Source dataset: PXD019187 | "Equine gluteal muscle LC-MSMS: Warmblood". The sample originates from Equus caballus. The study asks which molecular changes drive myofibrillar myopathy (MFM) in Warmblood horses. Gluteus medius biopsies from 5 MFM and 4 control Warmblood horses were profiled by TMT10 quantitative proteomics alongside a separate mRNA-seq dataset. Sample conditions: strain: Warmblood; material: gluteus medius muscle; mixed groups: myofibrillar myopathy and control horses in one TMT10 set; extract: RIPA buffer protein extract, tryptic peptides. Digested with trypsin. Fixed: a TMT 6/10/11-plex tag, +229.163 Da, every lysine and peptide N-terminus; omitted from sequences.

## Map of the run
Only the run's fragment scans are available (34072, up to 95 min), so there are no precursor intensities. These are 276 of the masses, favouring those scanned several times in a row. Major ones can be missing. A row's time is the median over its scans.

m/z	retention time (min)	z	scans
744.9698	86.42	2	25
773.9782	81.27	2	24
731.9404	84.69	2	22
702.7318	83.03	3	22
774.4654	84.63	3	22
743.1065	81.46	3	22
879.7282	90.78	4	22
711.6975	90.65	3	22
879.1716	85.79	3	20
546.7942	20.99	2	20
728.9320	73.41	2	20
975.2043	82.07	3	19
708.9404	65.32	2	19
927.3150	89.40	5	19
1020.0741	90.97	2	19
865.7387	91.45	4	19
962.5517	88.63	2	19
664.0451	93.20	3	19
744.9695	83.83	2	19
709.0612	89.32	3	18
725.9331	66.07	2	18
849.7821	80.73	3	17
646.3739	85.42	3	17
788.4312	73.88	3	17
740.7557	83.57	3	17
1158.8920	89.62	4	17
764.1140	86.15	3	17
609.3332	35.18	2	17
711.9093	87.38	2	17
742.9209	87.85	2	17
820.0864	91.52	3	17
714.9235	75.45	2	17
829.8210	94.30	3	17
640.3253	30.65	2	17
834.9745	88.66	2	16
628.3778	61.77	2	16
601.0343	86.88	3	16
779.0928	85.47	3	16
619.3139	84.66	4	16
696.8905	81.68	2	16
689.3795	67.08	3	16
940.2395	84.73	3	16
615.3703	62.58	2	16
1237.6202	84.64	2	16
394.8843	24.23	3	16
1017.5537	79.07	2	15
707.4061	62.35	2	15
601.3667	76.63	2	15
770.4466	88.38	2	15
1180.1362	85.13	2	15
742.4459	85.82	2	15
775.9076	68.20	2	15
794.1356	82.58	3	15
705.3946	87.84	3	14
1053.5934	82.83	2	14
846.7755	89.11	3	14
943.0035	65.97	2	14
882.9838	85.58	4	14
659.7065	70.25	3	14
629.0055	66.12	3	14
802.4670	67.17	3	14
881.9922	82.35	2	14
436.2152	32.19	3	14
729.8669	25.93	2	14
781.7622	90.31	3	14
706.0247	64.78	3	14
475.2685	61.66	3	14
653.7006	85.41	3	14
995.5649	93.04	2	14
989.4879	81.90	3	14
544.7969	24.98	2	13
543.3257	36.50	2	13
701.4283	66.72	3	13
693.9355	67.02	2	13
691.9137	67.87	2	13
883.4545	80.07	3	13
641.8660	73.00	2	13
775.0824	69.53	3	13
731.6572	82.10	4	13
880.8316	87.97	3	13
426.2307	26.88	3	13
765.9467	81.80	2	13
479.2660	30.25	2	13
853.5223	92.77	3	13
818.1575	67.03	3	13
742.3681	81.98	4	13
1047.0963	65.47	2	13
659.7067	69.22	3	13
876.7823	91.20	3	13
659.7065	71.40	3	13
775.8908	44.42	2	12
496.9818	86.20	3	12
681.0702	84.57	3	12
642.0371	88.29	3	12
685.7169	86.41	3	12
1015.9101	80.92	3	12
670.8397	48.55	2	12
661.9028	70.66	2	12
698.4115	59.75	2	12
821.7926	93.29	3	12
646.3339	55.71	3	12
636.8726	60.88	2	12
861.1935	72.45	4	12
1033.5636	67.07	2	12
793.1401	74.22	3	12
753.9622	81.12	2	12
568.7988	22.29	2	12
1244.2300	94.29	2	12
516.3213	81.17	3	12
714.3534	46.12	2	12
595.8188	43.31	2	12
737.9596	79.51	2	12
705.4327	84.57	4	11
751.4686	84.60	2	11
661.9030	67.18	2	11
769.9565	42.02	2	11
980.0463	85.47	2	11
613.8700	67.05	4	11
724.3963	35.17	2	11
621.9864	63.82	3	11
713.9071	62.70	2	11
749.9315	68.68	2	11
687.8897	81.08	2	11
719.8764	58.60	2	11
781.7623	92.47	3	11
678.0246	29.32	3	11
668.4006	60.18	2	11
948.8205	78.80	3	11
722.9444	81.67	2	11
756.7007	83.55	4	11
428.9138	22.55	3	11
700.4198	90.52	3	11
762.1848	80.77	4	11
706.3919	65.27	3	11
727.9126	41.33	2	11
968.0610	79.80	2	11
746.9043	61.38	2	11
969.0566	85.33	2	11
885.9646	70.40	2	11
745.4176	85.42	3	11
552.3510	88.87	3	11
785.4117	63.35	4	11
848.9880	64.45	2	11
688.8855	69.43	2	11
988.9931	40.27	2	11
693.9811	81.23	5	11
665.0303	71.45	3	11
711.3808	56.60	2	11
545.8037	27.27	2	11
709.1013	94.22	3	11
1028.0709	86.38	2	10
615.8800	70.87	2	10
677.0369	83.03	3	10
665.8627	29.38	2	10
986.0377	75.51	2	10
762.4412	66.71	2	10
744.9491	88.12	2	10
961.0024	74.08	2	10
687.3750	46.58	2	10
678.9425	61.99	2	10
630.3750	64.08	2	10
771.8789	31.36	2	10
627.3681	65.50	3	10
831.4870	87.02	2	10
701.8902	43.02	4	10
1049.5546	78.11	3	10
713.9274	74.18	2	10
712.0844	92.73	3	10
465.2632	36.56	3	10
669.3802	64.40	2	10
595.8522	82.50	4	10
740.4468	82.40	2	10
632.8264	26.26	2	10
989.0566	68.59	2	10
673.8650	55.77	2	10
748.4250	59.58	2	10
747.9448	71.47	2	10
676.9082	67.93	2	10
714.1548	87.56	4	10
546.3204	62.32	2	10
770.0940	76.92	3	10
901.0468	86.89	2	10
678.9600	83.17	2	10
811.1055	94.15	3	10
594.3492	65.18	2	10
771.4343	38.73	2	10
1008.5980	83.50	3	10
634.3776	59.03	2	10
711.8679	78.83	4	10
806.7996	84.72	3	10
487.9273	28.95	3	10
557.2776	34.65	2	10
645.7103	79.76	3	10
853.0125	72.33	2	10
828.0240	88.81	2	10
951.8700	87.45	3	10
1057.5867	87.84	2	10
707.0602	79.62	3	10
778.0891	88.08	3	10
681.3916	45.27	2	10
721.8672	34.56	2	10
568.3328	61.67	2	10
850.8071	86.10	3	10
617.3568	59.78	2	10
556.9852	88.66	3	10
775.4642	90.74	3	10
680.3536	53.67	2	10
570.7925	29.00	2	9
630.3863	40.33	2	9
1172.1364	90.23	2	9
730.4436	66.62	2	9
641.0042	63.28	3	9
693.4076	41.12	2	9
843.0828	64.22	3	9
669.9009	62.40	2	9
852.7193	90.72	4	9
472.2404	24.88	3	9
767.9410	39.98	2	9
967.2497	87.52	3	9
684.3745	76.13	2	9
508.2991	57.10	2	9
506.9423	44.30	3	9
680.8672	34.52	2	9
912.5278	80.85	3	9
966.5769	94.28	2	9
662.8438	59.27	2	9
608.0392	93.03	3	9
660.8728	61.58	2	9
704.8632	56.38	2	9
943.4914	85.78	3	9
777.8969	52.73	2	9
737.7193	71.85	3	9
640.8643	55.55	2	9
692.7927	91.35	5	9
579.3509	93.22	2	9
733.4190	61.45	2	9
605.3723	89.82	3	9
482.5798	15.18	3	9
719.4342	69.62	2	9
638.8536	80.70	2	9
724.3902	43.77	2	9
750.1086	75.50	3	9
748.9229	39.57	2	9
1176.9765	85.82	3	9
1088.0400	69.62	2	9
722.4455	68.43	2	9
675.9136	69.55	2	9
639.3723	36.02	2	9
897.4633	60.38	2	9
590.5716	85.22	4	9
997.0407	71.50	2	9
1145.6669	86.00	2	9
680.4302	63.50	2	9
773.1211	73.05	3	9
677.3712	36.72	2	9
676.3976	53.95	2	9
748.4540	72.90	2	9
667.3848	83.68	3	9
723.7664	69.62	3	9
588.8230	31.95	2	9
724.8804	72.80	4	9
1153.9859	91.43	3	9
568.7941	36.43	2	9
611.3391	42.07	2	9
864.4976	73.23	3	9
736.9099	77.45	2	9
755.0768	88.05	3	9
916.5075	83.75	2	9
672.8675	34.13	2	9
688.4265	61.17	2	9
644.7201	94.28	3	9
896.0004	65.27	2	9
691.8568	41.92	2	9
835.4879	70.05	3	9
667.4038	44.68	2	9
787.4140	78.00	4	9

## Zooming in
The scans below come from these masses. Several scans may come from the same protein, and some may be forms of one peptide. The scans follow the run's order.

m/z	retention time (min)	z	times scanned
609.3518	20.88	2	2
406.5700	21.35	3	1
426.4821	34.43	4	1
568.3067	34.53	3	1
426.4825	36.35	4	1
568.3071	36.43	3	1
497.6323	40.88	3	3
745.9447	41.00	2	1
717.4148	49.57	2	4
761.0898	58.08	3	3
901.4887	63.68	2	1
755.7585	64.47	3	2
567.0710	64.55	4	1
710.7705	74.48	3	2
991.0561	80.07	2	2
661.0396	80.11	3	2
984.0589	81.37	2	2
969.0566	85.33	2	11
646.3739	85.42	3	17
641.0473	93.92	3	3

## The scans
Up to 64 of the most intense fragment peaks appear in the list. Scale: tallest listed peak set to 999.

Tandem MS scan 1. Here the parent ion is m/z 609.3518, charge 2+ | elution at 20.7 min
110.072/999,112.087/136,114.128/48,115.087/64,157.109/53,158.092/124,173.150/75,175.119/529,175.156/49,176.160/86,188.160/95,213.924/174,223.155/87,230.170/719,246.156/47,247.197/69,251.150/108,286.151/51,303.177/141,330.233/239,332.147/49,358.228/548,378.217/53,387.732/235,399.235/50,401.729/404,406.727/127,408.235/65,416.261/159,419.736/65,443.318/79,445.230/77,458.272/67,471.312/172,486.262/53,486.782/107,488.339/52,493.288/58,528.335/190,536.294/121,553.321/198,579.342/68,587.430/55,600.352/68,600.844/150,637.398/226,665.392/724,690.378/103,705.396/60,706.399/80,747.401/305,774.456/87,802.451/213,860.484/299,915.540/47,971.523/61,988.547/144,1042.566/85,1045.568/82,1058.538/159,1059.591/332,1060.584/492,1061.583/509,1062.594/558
Assignments:
175.119,y1 +R
246.156,y2 +A
303.177,y3 +G
416.261,y4 +I
553.321,y5 +H
690.378,y6 +H
747.401,y7 +G
860.484,y8 +L
358.228,b1 +Q
471.312,b2 +L
528.335,b3 +G
665.392,b4 +H
802.451,b5 +H
401.729,b5++
915.540,b6 +I
458.272,b6++
486.782,b7++ +G
157.109,y1-H2O
158.092,y1-NH3
286.151,y3-NH3
399.235,y4-NH3
536.294,y5-NH3
330.233,a1
443.318,a2
637.398,a4
774.456,a5
600.352,precursor-H2O++
600.844,precursor-NH3++
223.155,int HI-CO
251.150,int HI
332.147,int GHH
445.230,int LGHH
110.072,immonium H
112.087,immonium R-NH3
230.170,intact tag
Match: QLGHHIGAR
ID confidence: weak
Other contenders: QIGHHIGAR, weak
Protein: Nebulin (NEB, F6U1P4)

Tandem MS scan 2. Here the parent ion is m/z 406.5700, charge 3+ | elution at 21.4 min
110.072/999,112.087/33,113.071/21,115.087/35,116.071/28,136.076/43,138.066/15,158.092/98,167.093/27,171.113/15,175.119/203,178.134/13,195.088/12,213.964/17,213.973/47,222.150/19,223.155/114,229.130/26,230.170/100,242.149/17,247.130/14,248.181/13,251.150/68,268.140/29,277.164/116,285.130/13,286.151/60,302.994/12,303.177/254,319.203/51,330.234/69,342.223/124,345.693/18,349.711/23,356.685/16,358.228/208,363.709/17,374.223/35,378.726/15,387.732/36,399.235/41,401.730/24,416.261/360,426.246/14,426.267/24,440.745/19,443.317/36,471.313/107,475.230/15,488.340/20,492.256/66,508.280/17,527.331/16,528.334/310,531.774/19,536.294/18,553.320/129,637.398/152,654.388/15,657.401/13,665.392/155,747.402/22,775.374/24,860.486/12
Assignments:
175.119,y1 +R
303.177,y3 +GA
416.261,y4 +I
553.320,y5 +H
277.164,y5++
345.693,y6++ +H
747.402,y7 +G
860.486,y8 +L
358.228,b1 +Q
471.313,b2 +L
528.334,b3 +G
665.392,b4 +H
401.730,b5++ +H
158.092,y1-NH3
229.130,y2-NH3
286.151,y3-NH3
399.235,y4-NH3
536.294,y5-NH3
330.234,a1
443.317,a2
637.398,a4
167.093,int GH-CO
171.113,int LG
195.088,int GH
223.155,int HI-CO
242.149,int IGA
251.150,int HI
110.072,immonium H
112.087,immonium R-NH3
230.170,intact tag
Match: QLGHHIGAR
ID confidence: weak
Other contenders: QIGHHIGAR, weak
Protein: Nebulin (NEB, F6U1P4)

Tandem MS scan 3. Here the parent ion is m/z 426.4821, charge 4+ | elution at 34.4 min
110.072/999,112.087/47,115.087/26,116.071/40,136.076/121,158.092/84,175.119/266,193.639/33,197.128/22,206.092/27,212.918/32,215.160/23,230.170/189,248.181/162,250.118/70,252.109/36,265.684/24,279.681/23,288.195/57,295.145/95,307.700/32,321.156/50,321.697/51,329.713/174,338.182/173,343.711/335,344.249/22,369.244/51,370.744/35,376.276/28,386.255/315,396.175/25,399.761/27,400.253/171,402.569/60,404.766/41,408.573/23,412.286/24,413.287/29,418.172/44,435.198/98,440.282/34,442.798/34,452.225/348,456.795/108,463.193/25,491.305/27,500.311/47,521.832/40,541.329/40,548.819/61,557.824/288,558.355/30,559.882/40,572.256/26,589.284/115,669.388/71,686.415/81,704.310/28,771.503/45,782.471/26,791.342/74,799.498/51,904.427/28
Assignments:
175.119,y1 +R
338.182,y2 +Y
452.225,y3 +N
589.284,y4 +H
295.145,y4++
704.310,y5 +D
791.342,y6 +S
396.175,y6++
904.427,y7 +L
193.639,b1++ +R
558.355,b3 +AT
279.681,b3++
686.415,b4 +Q
343.711,b4++
799.498,b5 +I
400.253,b5++
456.795,b6++ +L
500.311,b7++ +S
557.824,b8++ +D
158.092,y1-NH3
321.156,y2-NH3
435.198,y3-NH3
572.256,y4-NH3
440.282,b2-NH3
541.329,b3-NH3
669.388,b4-NH3
782.471,b5-NH3
491.305,b7-H2O++
548.819,b8-H2O++
771.503,a5
252.109,int HN
110.072,immonium H
112.087,immonium R-NH3
136.076,immonium Y
230.170,intact tag
Match: RATQILSDHNYR
ID confidence: very strong
Protein: Nebulin (NEB, F6U1P4)

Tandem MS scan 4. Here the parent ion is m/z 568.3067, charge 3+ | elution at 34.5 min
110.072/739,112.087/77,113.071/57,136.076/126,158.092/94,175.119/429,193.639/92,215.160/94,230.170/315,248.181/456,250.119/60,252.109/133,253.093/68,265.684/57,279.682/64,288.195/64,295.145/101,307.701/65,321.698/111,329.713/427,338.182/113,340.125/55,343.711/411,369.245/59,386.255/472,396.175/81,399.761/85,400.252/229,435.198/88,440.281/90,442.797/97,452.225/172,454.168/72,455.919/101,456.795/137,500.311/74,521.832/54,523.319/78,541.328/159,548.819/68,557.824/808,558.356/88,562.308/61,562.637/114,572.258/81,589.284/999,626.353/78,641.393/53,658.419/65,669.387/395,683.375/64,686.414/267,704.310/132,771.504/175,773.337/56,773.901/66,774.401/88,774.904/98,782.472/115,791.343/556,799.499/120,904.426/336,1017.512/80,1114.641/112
Same neutral mass as scan 3, at another charge and at about the same time. Recurring here: scan 3's y2, y3, y4, y4++, y5, y6, y6++ and y7.
Assignments:
175.119,y1 +R
338.182,y2 +Y
452.225,y3 +N
589.284,y4 +H
295.145,y4++
704.310,y5 +D
791.343,y6 +S
396.175,y6++
904.426,y7 +L
1017.512,y8 +I
193.639,b1++ +R
558.356,b3 +AT
279.682,b3++
686.414,b4 +Q
343.711,b4++
799.499,b5 +I
400.252,b5++
456.795,b6++ +L
500.311,b7++ +S
1114.641,b8 +D
557.824,b8++
626.353,b9++ +H
683.375,b10++ +N
158.092,y1-NH3
435.198,y3-NH3
572.258,y4-NH3
773.337,y6-H2O
440.281,b2-NH3
541.328,b3-NH3
669.387,b4-NH3
782.472,b5-NH3
548.819,b8-H2O++
658.419,a4
771.504,a5
562.308,precursor-H2O+++
562.637,precursor-NH3+++
252.109,int HN
253.093,int DH
340.125,int SDH
454.168,int SDHN
110.072,immonium H
112.087,immonium R-NH3
136.076,immonium Y
230.170,intact tag
Match: RATQILSDHNYR
ID confidence: very strong
Protein: Nebulin (NEB, F6U1P4)

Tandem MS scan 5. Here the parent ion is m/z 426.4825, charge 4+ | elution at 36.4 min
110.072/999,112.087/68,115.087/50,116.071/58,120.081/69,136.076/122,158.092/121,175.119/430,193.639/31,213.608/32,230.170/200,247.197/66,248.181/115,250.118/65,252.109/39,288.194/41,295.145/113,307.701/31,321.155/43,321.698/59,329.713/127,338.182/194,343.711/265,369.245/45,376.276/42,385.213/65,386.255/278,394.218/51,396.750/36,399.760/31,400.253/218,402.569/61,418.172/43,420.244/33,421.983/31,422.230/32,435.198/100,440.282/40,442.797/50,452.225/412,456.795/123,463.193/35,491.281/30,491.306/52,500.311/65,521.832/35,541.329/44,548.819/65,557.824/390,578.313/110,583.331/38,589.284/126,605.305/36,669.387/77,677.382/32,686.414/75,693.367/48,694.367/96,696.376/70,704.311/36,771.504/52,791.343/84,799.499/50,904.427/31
Same precursor as scan 3, but 2 min later. Recurring here: scan 3's y1, y2, y3, y4, y4++, y5, y6 and y7.
Assignments:
175.119,y1 +R
338.182,y2 +Y
452.225,y3 +N
589.284,y4 +H
295.145,y4++
704.311,y5 +D
791.343,y6 +S
904.427,y7 +L
193.639,b1++ +R
686.414,b4 +ATQ
343.711,b4++
799.499,b5 +I
400.253,b5++
456.795,b6++ +L
500.311,b7++ +S
557.824,b8++ +D
158.092,y1-NH3
321.155,y2-NH3
435.198,y3-NH3
440.282,b2-NH3
541.329,b3-NH3
669.387,b4-NH3
491.306,b7-H2O++
548.819,b8-H2O++
771.504,a5
421.983,precursor-H2O++++
422.230,precursor-NH3++++
252.109,int HN
110.072,immonium H
112.087,immonium R-NH3
136.076,immonium Y
230.170,intact tag
Match: RATQILSDHNYR
ID confidence: very strong
Protein: Nebulin (NEB, F6U1P4)

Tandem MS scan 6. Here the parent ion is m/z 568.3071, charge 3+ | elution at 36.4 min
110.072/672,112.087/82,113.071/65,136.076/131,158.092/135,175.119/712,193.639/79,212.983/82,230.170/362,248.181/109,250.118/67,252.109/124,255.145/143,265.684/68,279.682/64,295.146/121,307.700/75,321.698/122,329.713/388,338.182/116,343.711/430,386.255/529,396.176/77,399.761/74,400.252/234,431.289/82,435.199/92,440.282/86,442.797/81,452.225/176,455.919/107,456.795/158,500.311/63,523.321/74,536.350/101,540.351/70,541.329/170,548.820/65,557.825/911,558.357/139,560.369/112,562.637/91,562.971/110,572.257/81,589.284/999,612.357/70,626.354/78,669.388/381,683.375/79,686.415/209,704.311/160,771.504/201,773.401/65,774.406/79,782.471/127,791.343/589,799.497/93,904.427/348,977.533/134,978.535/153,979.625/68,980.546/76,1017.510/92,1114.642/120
The same neutral mass as scan 3, at another charge, but 2 min later. Recurring here: scan 3's y2, y3, y4, y4++, y5, y6, y6++ and y7.
Assignments:
175.119,y1 +R
338.182,y2 +Y
452.225,y3 +N
589.284,y4 +H
295.146,y4++
704.311,y5 +D
791.343,y6 +S
396.176,y6++
904.427,y7 +L
1017.510,y8 +I
193.639,b1++ +R
558.357,b3 +AT
279.682,b3++
686.415,b4 +Q
343.711,b4++
799.497,b5 +I
400.252,b5++
456.795,b6++ +L
500.311,b7++ +S
1114.642,b8 +D
557.825,b8++
626.354,b9++ +H
683.375,b10++ +N
158.092,y1-NH3
435.199,y3-NH3
572.257,y4-NH3
440.282,b2-NH3
540.351,b3-H2O
541.329,b3-NH3
669.388,b4-NH3
782.471,b5-NH3
548.820,b8-H2O++
771.504,a5
562.637,precursor-NH3+++
252.109,int HN
110.072,immonium H
112.087,immonium R-NH3
136.076,immonium Y
230.170,intact tag
562.971,precursor-NH3+++ isotope
Match: RATQILSDHNYR
ID confidence: very strong
Protein: Nebulin (NEB, F6U1P4)

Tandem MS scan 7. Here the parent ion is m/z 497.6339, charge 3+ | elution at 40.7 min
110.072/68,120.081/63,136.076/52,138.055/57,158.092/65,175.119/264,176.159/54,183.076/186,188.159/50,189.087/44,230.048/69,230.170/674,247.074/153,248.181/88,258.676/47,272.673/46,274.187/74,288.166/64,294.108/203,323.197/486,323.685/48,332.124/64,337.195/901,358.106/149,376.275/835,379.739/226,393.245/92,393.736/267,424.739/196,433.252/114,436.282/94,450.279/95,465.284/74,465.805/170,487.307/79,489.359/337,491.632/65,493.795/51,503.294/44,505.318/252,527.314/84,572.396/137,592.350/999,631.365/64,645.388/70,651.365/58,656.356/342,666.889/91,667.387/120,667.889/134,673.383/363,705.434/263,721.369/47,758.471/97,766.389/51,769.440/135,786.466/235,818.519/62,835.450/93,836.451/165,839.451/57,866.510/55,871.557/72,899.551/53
Assignments:
376.275,y1 +K
505.318,y2 +E
592.350,y3 +S
705.434,y4 +I
818.519,y5 +I
272.673,b3++ +RAS
673.383,b4 +E
337.195,b4++
786.466,b5 +I
393.736,b5++
899.551,b6 +I
450.279,b6++
493.795,b7++ +S
487.307,y2-H2O
288.166,y3-NH3++
527.314,b3-NH3
656.356,b4-NH3
769.440,b5-NH3
645.388,a4
758.471,a5
871.557,a6
491.632,precursor-H2O+++
230.170,intact tag
Match: RASEIISEK
ID confidence: very strong
Protein: Nebulin (NEB, F6U1P4)

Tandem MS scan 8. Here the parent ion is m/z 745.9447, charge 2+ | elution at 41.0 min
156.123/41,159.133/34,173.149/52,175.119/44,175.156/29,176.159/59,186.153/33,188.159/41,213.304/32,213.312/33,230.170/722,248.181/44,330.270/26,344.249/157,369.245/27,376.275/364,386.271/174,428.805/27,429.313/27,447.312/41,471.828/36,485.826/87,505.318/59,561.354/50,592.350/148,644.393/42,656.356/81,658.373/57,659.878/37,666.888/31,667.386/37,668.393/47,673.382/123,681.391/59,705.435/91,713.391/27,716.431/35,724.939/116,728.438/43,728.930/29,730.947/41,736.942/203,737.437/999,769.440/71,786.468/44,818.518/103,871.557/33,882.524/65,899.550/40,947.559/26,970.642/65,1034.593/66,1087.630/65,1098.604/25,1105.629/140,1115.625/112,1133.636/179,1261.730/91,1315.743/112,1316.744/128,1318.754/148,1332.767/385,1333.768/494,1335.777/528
Same neutral mass as scan 7, in a different charge state and at about the same time. The peaks in common include scan 7's b4, b5, b6, y1, y2, y3, y4 and y5.
Assignments:
376.275,y1 +K
505.318,y2 +E
592.350,y3 +S
705.435,y4 +I
818.518,y5 +I
947.559,y6 +E
1034.593,y7 +S
1105.629,y8 +A
386.271,b1 +R
673.382,b4 +ASE
786.468,b5 +I
899.550,b6 +I
1115.625,b8 +SE
656.356,b4-NH3
769.440,b5-NH3
882.524,b6-NH3
1098.604,b8-NH3
429.313,a2
871.557,a6
1087.630,a8
736.942,precursor-H2O++
737.437,precursor-NH3++
230.170,intact tag
Match: RASEIISEK
ID confidence: very strong
Protein: Nebulin (NEB, F6U1P4)

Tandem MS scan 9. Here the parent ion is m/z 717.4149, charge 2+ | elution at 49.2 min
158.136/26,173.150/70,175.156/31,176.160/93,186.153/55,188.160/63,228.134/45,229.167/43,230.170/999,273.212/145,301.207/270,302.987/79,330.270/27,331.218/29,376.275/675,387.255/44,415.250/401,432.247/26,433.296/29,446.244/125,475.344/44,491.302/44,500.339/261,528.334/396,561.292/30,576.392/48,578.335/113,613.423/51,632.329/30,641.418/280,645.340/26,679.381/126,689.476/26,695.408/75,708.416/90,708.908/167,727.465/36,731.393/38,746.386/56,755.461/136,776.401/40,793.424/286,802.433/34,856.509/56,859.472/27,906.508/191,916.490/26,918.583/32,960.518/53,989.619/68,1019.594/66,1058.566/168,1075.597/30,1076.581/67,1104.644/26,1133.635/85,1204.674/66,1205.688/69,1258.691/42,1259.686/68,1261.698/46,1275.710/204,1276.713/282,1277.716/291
Assignments:
376.275,y1 +K
491.302,y2 +D
578.335,y3 +S
679.381,y4 +T
793.424,y5 +N
906.508,y6 +I
1019.594,y7 +L
1133.635,y8 +N
301.207,b1 +A
415.250,b2 +N
528.334,b3 +L
641.418,b4 +I
755.461,b5 +N
856.509,b6 +T
1058.566,b8 +SD
776.401,y5-NH3
273.212,a1
387.255,a2
500.339,a3
613.423,a4
727.465,a5
708.416,precursor-H2O++
708.908,precursor-NH3++
228.134,int NL
230.170,intact tag
Match: ANLINTSDK
ID confidence: very strong
Protein: Nebulin (NEB, F6U1P4)
Probably co-isolated: TDAGATLTVK (2+), giving b2 446.244, y2 475.344, y3 576.392, b5 645.340, y4 689.476, b6 746.386, b7 859.472, y7 918.583, b8 960.518, y8 989.619, y9 1104.644

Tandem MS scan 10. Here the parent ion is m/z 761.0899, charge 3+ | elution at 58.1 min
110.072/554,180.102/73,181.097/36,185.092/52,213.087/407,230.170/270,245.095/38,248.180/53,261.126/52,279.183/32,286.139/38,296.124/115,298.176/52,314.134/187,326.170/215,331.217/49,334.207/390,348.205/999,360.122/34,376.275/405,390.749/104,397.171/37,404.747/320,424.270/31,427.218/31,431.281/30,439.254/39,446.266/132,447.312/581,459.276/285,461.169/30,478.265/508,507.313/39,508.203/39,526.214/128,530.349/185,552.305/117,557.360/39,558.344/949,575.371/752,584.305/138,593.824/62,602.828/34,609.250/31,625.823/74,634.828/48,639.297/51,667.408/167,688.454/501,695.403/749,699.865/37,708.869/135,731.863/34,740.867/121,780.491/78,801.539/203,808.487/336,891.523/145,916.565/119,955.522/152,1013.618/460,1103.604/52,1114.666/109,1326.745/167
Assignments:
376.275,y1 +K
447.312,y2 +A
575.371,y3 +Q
688.454,y4 +I
801.539,y5 +I
916.565,y6 +D
1013.618,y7 +P
507.313,y7++
1114.666,y8 +T
1326.745,y10 +PD
331.217,b1 +T
459.276,b2 +Q
558.344,b3 +V
695.403,b4 +H
348.205,b4++
808.487,b5 +I
404.747,b5++
955.522,b6 +M[Oxidation]
478.265,b6++
584.305,b8++ +PD
634.828,b9++ +T
740.867,b11++ +PD
557.360,y3-H2O
891.523,b6-CH4SO
1103.604,b8-CH4SO
625.823,b9-H2O++
731.863,b11-H2O++
431.281,a2
530.349,a3
667.408,a4
780.491,a5
185.092,int PD-CO
213.087,int PD
245.095,int M[Oxidation]P
261.126,int IM[Oxidation]
296.124,int PDT-H2O
314.134,int PDT
326.170,int PDI
360.122,int M[Oxidation]PD
427.218,int TPDI
439.254,int PDII
461.169,int M[Oxidation]PDT
526.214,int PDTPD
639.297,int PDTPDI
110.072,immonium H
230.170,intact tag
Match: TQVHIM[Oxidation]PDTPDIIQAK
ID confidence: very strong
Protein: Nebulin (NEB, F6U1P4)

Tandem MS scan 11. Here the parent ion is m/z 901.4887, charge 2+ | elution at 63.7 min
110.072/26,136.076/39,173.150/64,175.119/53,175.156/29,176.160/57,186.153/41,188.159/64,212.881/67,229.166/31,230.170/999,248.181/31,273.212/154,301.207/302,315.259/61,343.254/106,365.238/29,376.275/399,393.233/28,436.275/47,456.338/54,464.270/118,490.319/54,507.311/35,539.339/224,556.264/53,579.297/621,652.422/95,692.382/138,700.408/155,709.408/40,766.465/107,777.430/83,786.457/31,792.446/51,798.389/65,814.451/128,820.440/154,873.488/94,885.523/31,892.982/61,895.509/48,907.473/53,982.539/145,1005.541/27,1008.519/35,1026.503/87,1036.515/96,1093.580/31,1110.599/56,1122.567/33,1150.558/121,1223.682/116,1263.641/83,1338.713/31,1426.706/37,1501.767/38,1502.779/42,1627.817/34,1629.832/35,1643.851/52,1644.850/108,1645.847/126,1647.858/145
Assignments:
376.275,y1 +K
539.339,y2 +Y
652.422,y3 +L
766.465,y4 +N
895.509,y5 +E
982.539,y6 +S
1110.599,y7 +Q
1223.682,y8 +L
1338.713,y9 +D
1501.767,y10 +Y
301.207,b1 +A
464.270,b2 +Y
579.297,b3 +D
692.382,b4 +L
820.440,b5 +Q
907.473,b6 +S
1036.515,b7 +E
1150.558,b8 +N
1263.641,b9 +L
1426.706,b10 +Y
1093.580,y7-NH3
273.212,a1
436.275,a2
792.446,a5
1008.519,a7
1122.567,a8
892.982,precursor-NH3++
136.076,immonium Y
230.170,intact tag
1502.779,y10 isotope
Match: AYDLQSENLYK
ID confidence: very strong
Protein: Nebulin (NEB, F6U1P4)

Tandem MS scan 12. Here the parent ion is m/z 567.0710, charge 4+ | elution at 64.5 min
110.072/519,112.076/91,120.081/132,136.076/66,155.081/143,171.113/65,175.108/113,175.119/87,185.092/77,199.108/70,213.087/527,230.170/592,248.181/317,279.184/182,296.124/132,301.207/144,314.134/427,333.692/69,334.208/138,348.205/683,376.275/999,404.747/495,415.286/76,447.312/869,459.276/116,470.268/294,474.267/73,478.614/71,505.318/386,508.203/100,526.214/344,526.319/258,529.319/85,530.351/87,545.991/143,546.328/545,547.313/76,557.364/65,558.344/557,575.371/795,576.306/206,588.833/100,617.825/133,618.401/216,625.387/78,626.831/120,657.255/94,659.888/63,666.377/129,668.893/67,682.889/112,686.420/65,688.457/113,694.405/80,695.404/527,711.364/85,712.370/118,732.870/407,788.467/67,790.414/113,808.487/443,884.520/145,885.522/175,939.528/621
Compared with scan 10, the neutral mass is about 15.99 Da lighter. The peaks in common include scan 10's b4, b4++, b5, b5++, y1, y2, y3 and y4. Shifted by that mass, divided by the ion's charge: scan 10's b6 to 939.528, b6++ to 470.268, b8++ to 576.306, b9++ to 626.831, b11++ to 732.870.
Assignments:
376.275,y1 +K
447.312,y2 +A
575.371,y3 +Q
688.457,y4 +I
459.276,b2 +TQ
558.344,b3 +V
695.404,b4 +H
348.205,b4++
808.487,b5 +I
404.747,b5++
939.528,b6 +M
470.268,b6++
576.306,b8++ +PD
626.831,b9++ +T
732.870,b11++ +PD
557.364,y3-H2O
617.825,b9-H2O++
530.351,a3
171.113,int TP-CO
185.092,int PD-CO
199.108,int TP
213.087,int PD
296.124,int PDT-H2O
314.134,int PDT
526.214,int PDTPD
110.072,immonium H
230.170,intact tag
Match: TQVHIMPDTPDIIQAK
ID confidence: very strong
Protein: Nebulin (NEB, F6U1P4)
Probably co-isolated: APQVSTPTLVEIGR (3+), giving y1 175.119, y4 474.267, b3 526.319, b4 625.387, y6 686.420, y8 884.520

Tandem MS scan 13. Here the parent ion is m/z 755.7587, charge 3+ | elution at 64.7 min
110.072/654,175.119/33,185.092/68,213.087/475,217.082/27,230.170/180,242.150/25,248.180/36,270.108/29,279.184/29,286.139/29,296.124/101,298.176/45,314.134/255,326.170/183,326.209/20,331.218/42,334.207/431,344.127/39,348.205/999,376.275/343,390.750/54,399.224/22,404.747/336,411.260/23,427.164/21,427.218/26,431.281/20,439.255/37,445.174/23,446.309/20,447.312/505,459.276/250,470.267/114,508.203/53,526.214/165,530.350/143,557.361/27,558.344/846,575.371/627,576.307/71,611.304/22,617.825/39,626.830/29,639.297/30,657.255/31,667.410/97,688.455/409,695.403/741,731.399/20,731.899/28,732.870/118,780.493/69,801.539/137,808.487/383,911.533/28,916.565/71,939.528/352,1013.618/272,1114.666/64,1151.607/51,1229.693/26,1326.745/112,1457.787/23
The same neutral mass as scan 12, in a different charge state and at about the same time. The peaks in common include scan 12's b6++, b8++, b9++, b11++, y1, y2, y3 and y4.
Assignments:
376.275,y1 +K
447.312,y2 +A
575.371,y3 +Q
688.455,y4 +I
801.539,y5 +I
916.565,y6 +D
1013.618,y7 +P
1114.666,y8 +T
1229.693,y9 +D
1326.745,y10 +P
1457.787,y11 +M
331.218,b1 +T
459.276,b2 +Q
558.344,b3 +V
695.403,b4 +H
348.205,b4++
808.487,b5 +I
404.747,b5++
939.528,b6 +M
470.267,b6++
1151.607,b8 +PD
576.307,b8++
626.830,b9++ +T
732.870,b11++ +PD
557.361,y3-H2O
617.825,b9-H2O++
431.281,a2
530.350,a3
667.410,a4
780.493,a5
911.533,a6
185.092,int PD-CO
213.087,int PD
217.082,int DT
242.150,int IQ
296.124,int PDT-H2O
314.134,int PDT
326.170,int PDI
344.127,int MPD
427.218,int TPDI
439.255,int PDII
445.174,int MPDT
526.214,int PDTPD
639.297,int PDTPDI
110.072,immonium H
230.170,intact tag
Match: TQVHIMPDTPDIIQAK
ID confidence: very strong
Protein: Nebulin (NEB, F6U1P4)

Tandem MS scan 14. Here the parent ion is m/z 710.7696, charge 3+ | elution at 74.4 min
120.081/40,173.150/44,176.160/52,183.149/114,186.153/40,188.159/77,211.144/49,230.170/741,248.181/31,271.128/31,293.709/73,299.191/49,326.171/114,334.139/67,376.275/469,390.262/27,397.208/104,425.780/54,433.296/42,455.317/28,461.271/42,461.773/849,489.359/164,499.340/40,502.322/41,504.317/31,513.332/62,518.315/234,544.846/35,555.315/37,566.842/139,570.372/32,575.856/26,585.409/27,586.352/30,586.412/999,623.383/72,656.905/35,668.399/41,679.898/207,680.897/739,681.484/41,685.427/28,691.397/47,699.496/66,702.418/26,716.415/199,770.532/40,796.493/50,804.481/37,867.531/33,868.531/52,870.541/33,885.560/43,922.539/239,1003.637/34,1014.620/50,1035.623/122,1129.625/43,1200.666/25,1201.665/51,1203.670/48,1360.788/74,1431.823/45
Assignments:
376.275,y1 +K
489.359,y2 +I
586.412,y3 +P
293.709,y3++
699.496,y4 +I
770.532,y5 +A
885.560,y6 +D
922.539,b4
461.773,b4++
1035.623,b5 +L
518.315,b5++
566.842,b6++ +P
623.383,b7++ +L
1360.788,b8 +D
680.897,b8++
1431.823,b9 +A
716.415,b9++
681.484,y4-H2O
868.531,y6-NH3
183.149,int LP-CO
211.144,int LP
326.171,int DLP
397.208,int PLDA
230.170,intact tag
Match: KGYDLPLDAIPIK
ID confidence: very strong
Protein: Nebulin (NEB, F6U1P4)

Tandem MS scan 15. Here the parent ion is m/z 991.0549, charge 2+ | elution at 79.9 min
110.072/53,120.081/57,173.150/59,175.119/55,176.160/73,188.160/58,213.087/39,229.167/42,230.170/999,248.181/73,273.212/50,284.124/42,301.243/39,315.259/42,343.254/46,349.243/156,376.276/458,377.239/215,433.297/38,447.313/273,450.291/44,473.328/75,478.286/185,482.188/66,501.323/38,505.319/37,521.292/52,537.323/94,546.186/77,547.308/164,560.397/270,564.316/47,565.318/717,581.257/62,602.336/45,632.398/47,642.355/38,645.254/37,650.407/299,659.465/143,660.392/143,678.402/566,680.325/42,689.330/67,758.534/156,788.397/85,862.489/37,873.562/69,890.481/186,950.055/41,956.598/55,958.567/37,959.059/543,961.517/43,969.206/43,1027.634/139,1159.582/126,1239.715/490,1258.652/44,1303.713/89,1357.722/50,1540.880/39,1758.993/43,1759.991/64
Assignments:
376.276,y1 +K
447.313,y2 +A
560.397,y3 +L
659.465,y4 +V
758.534,y5 +V
873.562,y6 +D
1303.713,y10
377.239,b1 +F
478.286,b2 +T
565.318,b3 +S
678.402,b4 +I
890.481,b6 +PD
961.517,b7 +A
956.598,y7-CH4SO
1027.634,y8-CH4SO
1239.715,y10-CH4SO
1540.880,y13-CH4SO
547.308,b3-H2O
660.392,b4-H2O
1159.582,b9-CH4SO
1258.652,b10-CH4SO
1357.722,b11-CH4SO
349.243,a1
450.291,a2
537.323,a3
650.407,a4
862.489,a6
959.059,precursor-CH4SO++
213.087,int PD
284.124,int PDA
546.186,int PDAM[Oxidation]D
645.254,int PDAM[Oxidation]DV
120.081,immonium F
230.170,intact tag
Match: FTSIPDAM[Oxidation]DVVLAK
ID confidence: very strong
Protein: Nebulin (NEB, F6U1P4)

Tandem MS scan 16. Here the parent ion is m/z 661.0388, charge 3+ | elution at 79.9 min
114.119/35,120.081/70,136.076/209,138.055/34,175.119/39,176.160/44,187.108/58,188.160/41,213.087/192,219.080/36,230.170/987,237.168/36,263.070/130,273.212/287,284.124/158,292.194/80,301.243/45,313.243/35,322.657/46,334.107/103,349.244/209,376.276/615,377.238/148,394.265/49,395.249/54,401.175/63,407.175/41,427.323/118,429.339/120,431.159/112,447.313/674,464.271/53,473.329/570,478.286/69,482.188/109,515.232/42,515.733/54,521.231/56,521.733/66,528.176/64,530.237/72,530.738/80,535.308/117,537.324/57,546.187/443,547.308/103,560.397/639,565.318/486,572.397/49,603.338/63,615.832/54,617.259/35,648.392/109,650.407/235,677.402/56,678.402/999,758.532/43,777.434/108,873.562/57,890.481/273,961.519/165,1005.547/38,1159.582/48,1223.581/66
Same neutral mass as scan 15, at another charge and at about the same time. The peaks in common include that scan's b4, b6, b7, y1, y2, y3, y5 and y6.
Assignments:
376.276,y1 +K
447.313,y2 +A
560.397,y3 +L
758.532,y5 +VV
873.562,y6 +D
377.238,b1 +F
478.286,b2 +T
565.318,b3 +S
678.402,b4 +I
890.481,b6 +PD
961.519,b7 +A
1223.581,b9 +M[Oxidation]D
547.308,b3-H2O
1159.582,b9-CH4SO
349.244,a1
537.324,a3
650.407,a4
213.087,int PD
219.080,int AM[Oxidation]
263.070,int M[Oxidation]D
284.124,int PDA
334.107,int DAM[Oxidation]
431.159,int PDAM[Oxidation]
546.187,int PDAM[Oxidation]D
120.081,immonium F
230.170,intact tag
Match: FTSIPDAM[Oxidation]DVVLAK
ID confidence: very strong
Protein: Nebulin (NEB, F6U1P4)

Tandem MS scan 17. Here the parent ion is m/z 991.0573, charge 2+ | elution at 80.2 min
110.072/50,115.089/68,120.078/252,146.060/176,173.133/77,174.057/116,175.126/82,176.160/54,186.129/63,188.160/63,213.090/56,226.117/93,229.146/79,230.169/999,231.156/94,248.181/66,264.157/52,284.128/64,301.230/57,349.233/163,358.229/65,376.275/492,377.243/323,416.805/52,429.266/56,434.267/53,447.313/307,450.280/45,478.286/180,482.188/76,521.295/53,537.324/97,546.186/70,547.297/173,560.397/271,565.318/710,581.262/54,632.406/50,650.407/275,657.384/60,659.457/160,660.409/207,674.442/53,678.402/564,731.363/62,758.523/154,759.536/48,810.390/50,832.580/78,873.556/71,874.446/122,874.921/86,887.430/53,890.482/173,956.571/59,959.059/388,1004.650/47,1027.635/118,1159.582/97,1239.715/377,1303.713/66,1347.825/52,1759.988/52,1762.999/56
Same precursor as scan 15 and at about the same time. The peaks in common include that scan's b3, b4, b6, y1, y2, y3, y6 and y10.
Assignments:
376.275,y1 +K
447.313,y2 +A
560.397,y3 +L
873.556,y6 +DVV
1303.713,y10
377.243,b1 +F
478.286,b2 +T
565.318,b3 +S
678.402,b4 +I
890.482,b6 +PD
1027.635,y8-CH4SO
1239.715,y10-CH4SO
1159.582,b9-CH4SO
537.324,a3
650.407,a4
959.059,precursor-CH4SO++
546.186,int PDAM[Oxidation]D
230.169,intact tag
Match: FTSIPDAM[Oxidation]DVVLAK
ID confidence: very strong
Protein: Nebulin (NEB, F6U1P4)

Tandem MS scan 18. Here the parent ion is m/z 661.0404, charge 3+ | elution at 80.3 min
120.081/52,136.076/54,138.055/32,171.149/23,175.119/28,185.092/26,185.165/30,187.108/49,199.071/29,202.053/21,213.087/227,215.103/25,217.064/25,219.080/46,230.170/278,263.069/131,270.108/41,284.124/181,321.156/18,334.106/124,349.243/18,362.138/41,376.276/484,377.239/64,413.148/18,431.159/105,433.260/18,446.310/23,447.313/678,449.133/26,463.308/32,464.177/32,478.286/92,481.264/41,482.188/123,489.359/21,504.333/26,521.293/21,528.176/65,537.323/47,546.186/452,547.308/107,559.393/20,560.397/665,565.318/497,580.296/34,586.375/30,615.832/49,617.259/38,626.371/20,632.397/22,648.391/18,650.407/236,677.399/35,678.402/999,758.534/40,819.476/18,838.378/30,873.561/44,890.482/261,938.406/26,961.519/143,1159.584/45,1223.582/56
The same neutral mass as scan 17, at another charge and at about the same time. Shared peaks include scan 17's b2, b3, b4, b6, y1, y2, y3 and y6.
Assignments:
376.276,y1 +K
447.313,y2 +A
560.397,y3 +L
758.534,y5 +VV
873.561,y6 +D
377.239,b1 +F
478.286,b2 +T
565.318,b3 +S
678.402,b4 +I
890.482,b6 +PD
961.519,b7 +A
1223.582,b9 +M[Oxidation]D
547.308,b3-H2O
1159.584,b9-CH4SO
349.243,a1
537.323,a3
650.407,a4
185.092,int PD-CO
187.108,int DV-CO
213.087,int PD
215.103,int DV
219.080,int AM[Oxidation]
263.069,int M[Oxidation]D
284.124,int PDA
334.106,int DAM[Oxidation]
362.138,int M[Oxidation]DV
431.159,int PDAM[Oxidation]
449.133,int DAM[Oxidation]D
546.186,int PDAM[Oxidation]D
120.081,immonium F
230.170,intact tag
Match: FTSIPDAM[Oxidation]DVVLAK
ID confidence: very strong
Protein: Nebulin (NEB, F6U1P4)

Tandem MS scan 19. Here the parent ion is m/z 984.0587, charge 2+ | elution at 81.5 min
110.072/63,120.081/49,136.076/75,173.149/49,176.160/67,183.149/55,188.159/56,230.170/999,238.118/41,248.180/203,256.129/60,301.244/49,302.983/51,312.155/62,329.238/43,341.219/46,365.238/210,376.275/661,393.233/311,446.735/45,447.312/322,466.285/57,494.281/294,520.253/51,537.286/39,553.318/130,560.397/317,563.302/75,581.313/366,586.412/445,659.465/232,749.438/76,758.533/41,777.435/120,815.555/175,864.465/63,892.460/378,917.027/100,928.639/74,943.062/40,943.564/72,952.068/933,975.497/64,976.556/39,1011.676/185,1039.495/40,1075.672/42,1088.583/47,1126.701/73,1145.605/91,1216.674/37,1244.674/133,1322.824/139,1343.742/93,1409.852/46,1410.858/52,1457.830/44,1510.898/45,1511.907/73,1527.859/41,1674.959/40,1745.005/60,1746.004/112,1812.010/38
Assignments:
376.275,y1 +K
447.312,y2 +A
560.397,y3 +L
659.465,y4 +V
758.533,y5 +V
815.555,y6 +G
928.639,y7 +L
1075.672,y8 +M[Oxidation]
393.233,b1 +Y
494.281,b2 +T
581.313,b3 +S
777.435,b5 +PV
892.460,b6 +D
1039.495,b7 +M[Oxidation]
1011.676,y8-CH4SO
1126.701,y9-CH4SO
1322.824,y11-CH4SO
1409.852,y12-CH4SO
1510.898,y13-CH4SO
563.302,b3-H2O
975.497,b7-CH4SO
1088.583,b8-CH4SO
1145.605,b9-CH4SO
1244.674,b10-CH4SO
1343.742,b11-CH4SO
1527.859,b13-CH4SO
365.238,a1
466.285,a2
553.318,a3
749.438,a5
864.465,a6
952.068,precursor-CH4SO++
312.155,int PVD
136.076,immonium Y
230.170,intact tag
1410.858,y12-CH4SO isotope
1511.907,y13-CH4SO isotope
Match: YTSPVDM[Oxidation]LGVVLAK
ID confidence: very strong
Protein: Nebulin (NEB, F6U1P4)

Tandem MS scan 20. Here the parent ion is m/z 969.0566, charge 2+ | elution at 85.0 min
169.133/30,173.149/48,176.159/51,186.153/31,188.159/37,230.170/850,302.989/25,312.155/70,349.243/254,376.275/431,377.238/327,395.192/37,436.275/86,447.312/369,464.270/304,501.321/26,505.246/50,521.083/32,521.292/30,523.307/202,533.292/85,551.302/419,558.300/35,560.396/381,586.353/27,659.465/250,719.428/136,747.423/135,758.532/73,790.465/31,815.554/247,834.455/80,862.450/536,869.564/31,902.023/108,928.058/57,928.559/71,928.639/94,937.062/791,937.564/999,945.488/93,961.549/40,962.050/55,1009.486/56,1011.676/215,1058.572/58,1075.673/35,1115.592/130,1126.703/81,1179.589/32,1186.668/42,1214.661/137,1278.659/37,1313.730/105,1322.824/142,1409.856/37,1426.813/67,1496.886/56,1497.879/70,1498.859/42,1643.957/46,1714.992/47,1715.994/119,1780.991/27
Assignments:
376.275,y1 +K
447.312,y2 +A
560.396,y3 +L
659.465,y4 +V
758.532,y5 +V
815.554,y6 +G
928.639,y7 +L
1075.673,y8 +M[Oxidation]
377.238,b1 +F
464.270,b2 +S
551.302,b3 +S
747.423,b5 +PV
862.450,b6 +D
1009.486,b7 +M[Oxidation]
1179.589,b9 +LG
1278.659,b10 +V
1011.676,y8-CH4SO
1126.703,y9-CH4SO
1322.824,y11-CH4SO
1409.856,y12-CH4SO
1496.886,y13-CH4SO
533.292,b3-H2O
945.488,b7-CH4SO
1058.572,b8-CH4SO
1115.592,b9-CH4SO
1214.661,b10-CH4SO
1313.730,b11-CH4SO
1426.813,b12-CH4SO
349.243,a1
436.275,a2
523.307,a3
719.428,a5
834.455,a6
937.062,precursor-CH4SO++
312.155,int PVD
230.170,intact tag
937.564,precursor-CH4SO++ isotope
1497.879,y13-CH4SO isotope
Match: FSSPVDM[Oxidation]LGVVLAK
ID confidence: very strong
Protein: Nebulin (NEB, F6U1P4)

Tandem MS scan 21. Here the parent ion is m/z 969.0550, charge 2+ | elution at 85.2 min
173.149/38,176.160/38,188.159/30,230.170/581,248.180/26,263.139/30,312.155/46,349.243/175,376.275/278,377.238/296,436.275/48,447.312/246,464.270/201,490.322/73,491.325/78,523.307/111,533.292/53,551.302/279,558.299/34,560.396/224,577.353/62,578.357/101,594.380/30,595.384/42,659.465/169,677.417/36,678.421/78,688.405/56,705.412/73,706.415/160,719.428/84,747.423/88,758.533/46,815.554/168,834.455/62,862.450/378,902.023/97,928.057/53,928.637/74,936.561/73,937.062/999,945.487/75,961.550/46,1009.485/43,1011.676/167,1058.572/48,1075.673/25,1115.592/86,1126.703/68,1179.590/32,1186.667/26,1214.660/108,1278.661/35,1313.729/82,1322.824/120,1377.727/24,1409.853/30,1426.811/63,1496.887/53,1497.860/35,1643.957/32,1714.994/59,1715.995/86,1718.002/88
Same precursor as scan 20 and at about the same time. The peaks in common include that scan's y1, y2, y3, y4, y5, y6, y7 and y8.
Assignments:
376.275,y1 +K
447.312,y2 +A
560.396,y3 +L
659.465,y4 +V
758.533,y5 +V
815.554,y6 +G
928.637,y7 +L
1075.673,y8 +M[Oxidation]
377.238,b1 +F
464.270,b2 +S
551.302,b3 +S
747.423,b5 +PV
862.450,b6 +D
1009.485,b7 +M[Oxidation]
1179.590,b9 +LG
1278.661,b10 +V
1377.727,b11 +V
1011.676,y8-CH4SO
1126.703,y9-CH4SO
1322.824,y11-CH4SO
1409.853,y12-CH4SO
1496.887,y13-CH4SO
533.292,b3-H2O
945.487,b7-CH4SO
1058.572,b8-CH4SO
1115.592,b9-CH4SO
1214.660,b10-CH4SO
1313.729,b11-CH4SO
1426.811,b12-CH4SO
349.243,a1
436.275,a2
523.307,a3
719.428,a5
834.455,a6
937.062,precursor-CH4SO++
312.155,int PVD
230.170,intact tag
Match: FSSPVDM[Oxidation]LGVVLAK
ID confidence: very strong
Protein: Nebulin (NEB, F6U1P4)

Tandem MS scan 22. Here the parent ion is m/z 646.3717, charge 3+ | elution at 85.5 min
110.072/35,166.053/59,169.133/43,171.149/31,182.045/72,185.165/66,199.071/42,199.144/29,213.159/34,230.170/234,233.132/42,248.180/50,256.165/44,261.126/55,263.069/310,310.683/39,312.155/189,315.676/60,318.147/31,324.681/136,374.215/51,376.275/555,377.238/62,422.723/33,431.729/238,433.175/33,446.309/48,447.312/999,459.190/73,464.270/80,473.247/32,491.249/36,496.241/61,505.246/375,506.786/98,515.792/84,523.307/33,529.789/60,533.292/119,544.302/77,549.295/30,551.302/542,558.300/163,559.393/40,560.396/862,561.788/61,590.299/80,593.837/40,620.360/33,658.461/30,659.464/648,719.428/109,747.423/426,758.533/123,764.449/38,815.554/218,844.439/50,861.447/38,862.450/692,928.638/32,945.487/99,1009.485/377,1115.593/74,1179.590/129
The same neutral mass as scan 21, at another charge and at about the same time. Shared peaks include scan 21's b9, y1, y2, y3, y4, y5, y6 and y7.
Assignments:
376.275,y1 +K
447.312,y2 +A
560.396,y3 +L
659.464,y4 +V
758.533,y5 +V
815.554,y6 +G
928.638,y7 +L
377.238,b1 +F
464.270,b2 +S
551.302,b3 +S
747.423,b5 +PV
862.450,b6 +D
1009.485,b7 +M[Oxidation]
1179.590,b9 +LG
533.292,b3-H2O
844.439,b6-H2O
945.487,b7-CH4SO
1115.593,b9-CH4SO
523.307,a3
719.428,a5
171.149,int VV-CO
185.165,int VL-CO
199.144,int VV
213.159,int VL
233.132,int M[Oxidation]L-CO
256.165,int GVV
261.126,int M[Oxidation]L
263.069,int DM[Oxidation]
312.155,int PVD
318.147,int M[Oxidation]LG
433.175,int DM[Oxidation]LG
459.190,int PVDM[Oxidation]
230.170,intact tag
Match: FSSPVDM[Oxidation]LGVVLAK
ID confidence: very strong
Protein: Nebulin (NEB, F6U1P4)

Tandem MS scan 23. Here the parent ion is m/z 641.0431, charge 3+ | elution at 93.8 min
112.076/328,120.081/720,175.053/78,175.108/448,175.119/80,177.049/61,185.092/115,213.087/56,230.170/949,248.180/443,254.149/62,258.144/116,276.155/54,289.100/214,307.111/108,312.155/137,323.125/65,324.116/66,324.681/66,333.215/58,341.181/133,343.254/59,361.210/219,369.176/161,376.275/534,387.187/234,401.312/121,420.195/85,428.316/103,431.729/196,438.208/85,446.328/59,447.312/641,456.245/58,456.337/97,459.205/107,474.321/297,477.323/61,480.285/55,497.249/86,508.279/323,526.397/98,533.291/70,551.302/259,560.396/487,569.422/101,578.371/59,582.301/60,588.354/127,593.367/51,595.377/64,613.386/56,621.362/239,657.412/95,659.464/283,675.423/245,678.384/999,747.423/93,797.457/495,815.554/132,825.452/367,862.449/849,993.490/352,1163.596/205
Relative to scan 22, this peptide measures about 15.99 Da lighter. Recurring here: that scan's b3, b5, b6, y1, y2, y3, y4 and y6. Shifted by that mass: scan 22's b7 to 993.490, b9 to 1163.596.
Assignments:
376.275,y1 +K
447.312,y2 +A
560.396,y3 +L
659.464,y4 +V
815.554,y6 +GV
551.302,b3 +FSS
747.423,b5 +PV
862.449,b6 +D
993.490,b7 +M
1163.596,b9 +LG
533.291,b3-H2O
312.155,int PVD
120.081,immonium F
230.170,intact tag
Match: FSSPVDMLGVVLAK
ID confidence: very strong
Protein: Nebulin (NEB, F6U1P4)

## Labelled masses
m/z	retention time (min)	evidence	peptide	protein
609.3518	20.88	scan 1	QLGHHIGAR (I or L uncertain)	NEB
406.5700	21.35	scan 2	QLGHHIGAR (I or L uncertain)	NEB
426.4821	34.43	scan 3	RATQILSDHNYR	NEB
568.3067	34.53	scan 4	RATQILSDHNYR	NEB
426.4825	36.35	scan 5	RATQILSDHNYR	NEB
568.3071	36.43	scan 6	RATQILSDHNYR	NEB
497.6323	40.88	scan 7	RASEIISEK	NEB
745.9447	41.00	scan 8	RASEIISEK	NEB
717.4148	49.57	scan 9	ANLINTSDK	NEB
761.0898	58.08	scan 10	TQVHIM[Oxidation]PDTPDIIQAK	NEB
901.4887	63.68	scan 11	AYDLQSENLYK	NEB
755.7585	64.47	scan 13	TQVHIMPDTPDIIQAK	NEB
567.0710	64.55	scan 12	TQVHIMPDTPDIIQAK	NEB
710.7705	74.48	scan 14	KGYDLPLDAIPIK	NEB
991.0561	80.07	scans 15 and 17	FTSIPDAM[Oxidation]DVVLAK	NEB
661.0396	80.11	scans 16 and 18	FTSIPDAM[Oxidation]DVVLAK	NEB
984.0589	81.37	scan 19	YTSPVDM[Oxidation]LGVVLAK	NEB
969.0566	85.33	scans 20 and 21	FSSPVDM[Oxidation]LGVVLAK	NEB
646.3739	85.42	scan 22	FSSPVDM[Oxidation]LGVVLAK	NEB
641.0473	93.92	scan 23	FSSPVDMLGVVLAK	NEB

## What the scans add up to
- Scans 1, 2, 3, 4, 5, 6, 7, 8, 9, 10, 11, 12, 13, 14, 15, 16, 17, 18, 19, 20, 21, 22 and 23: 10 peptides of Nebulin (NEB, F6U1P4). These scans cover residues 2353-2366, 2399-2409, 2433-2441, 2452-2465, 2485-2509, 2521-2533, 2554-2562, 2596-2609 and 2676-2687 of its 8067 residues.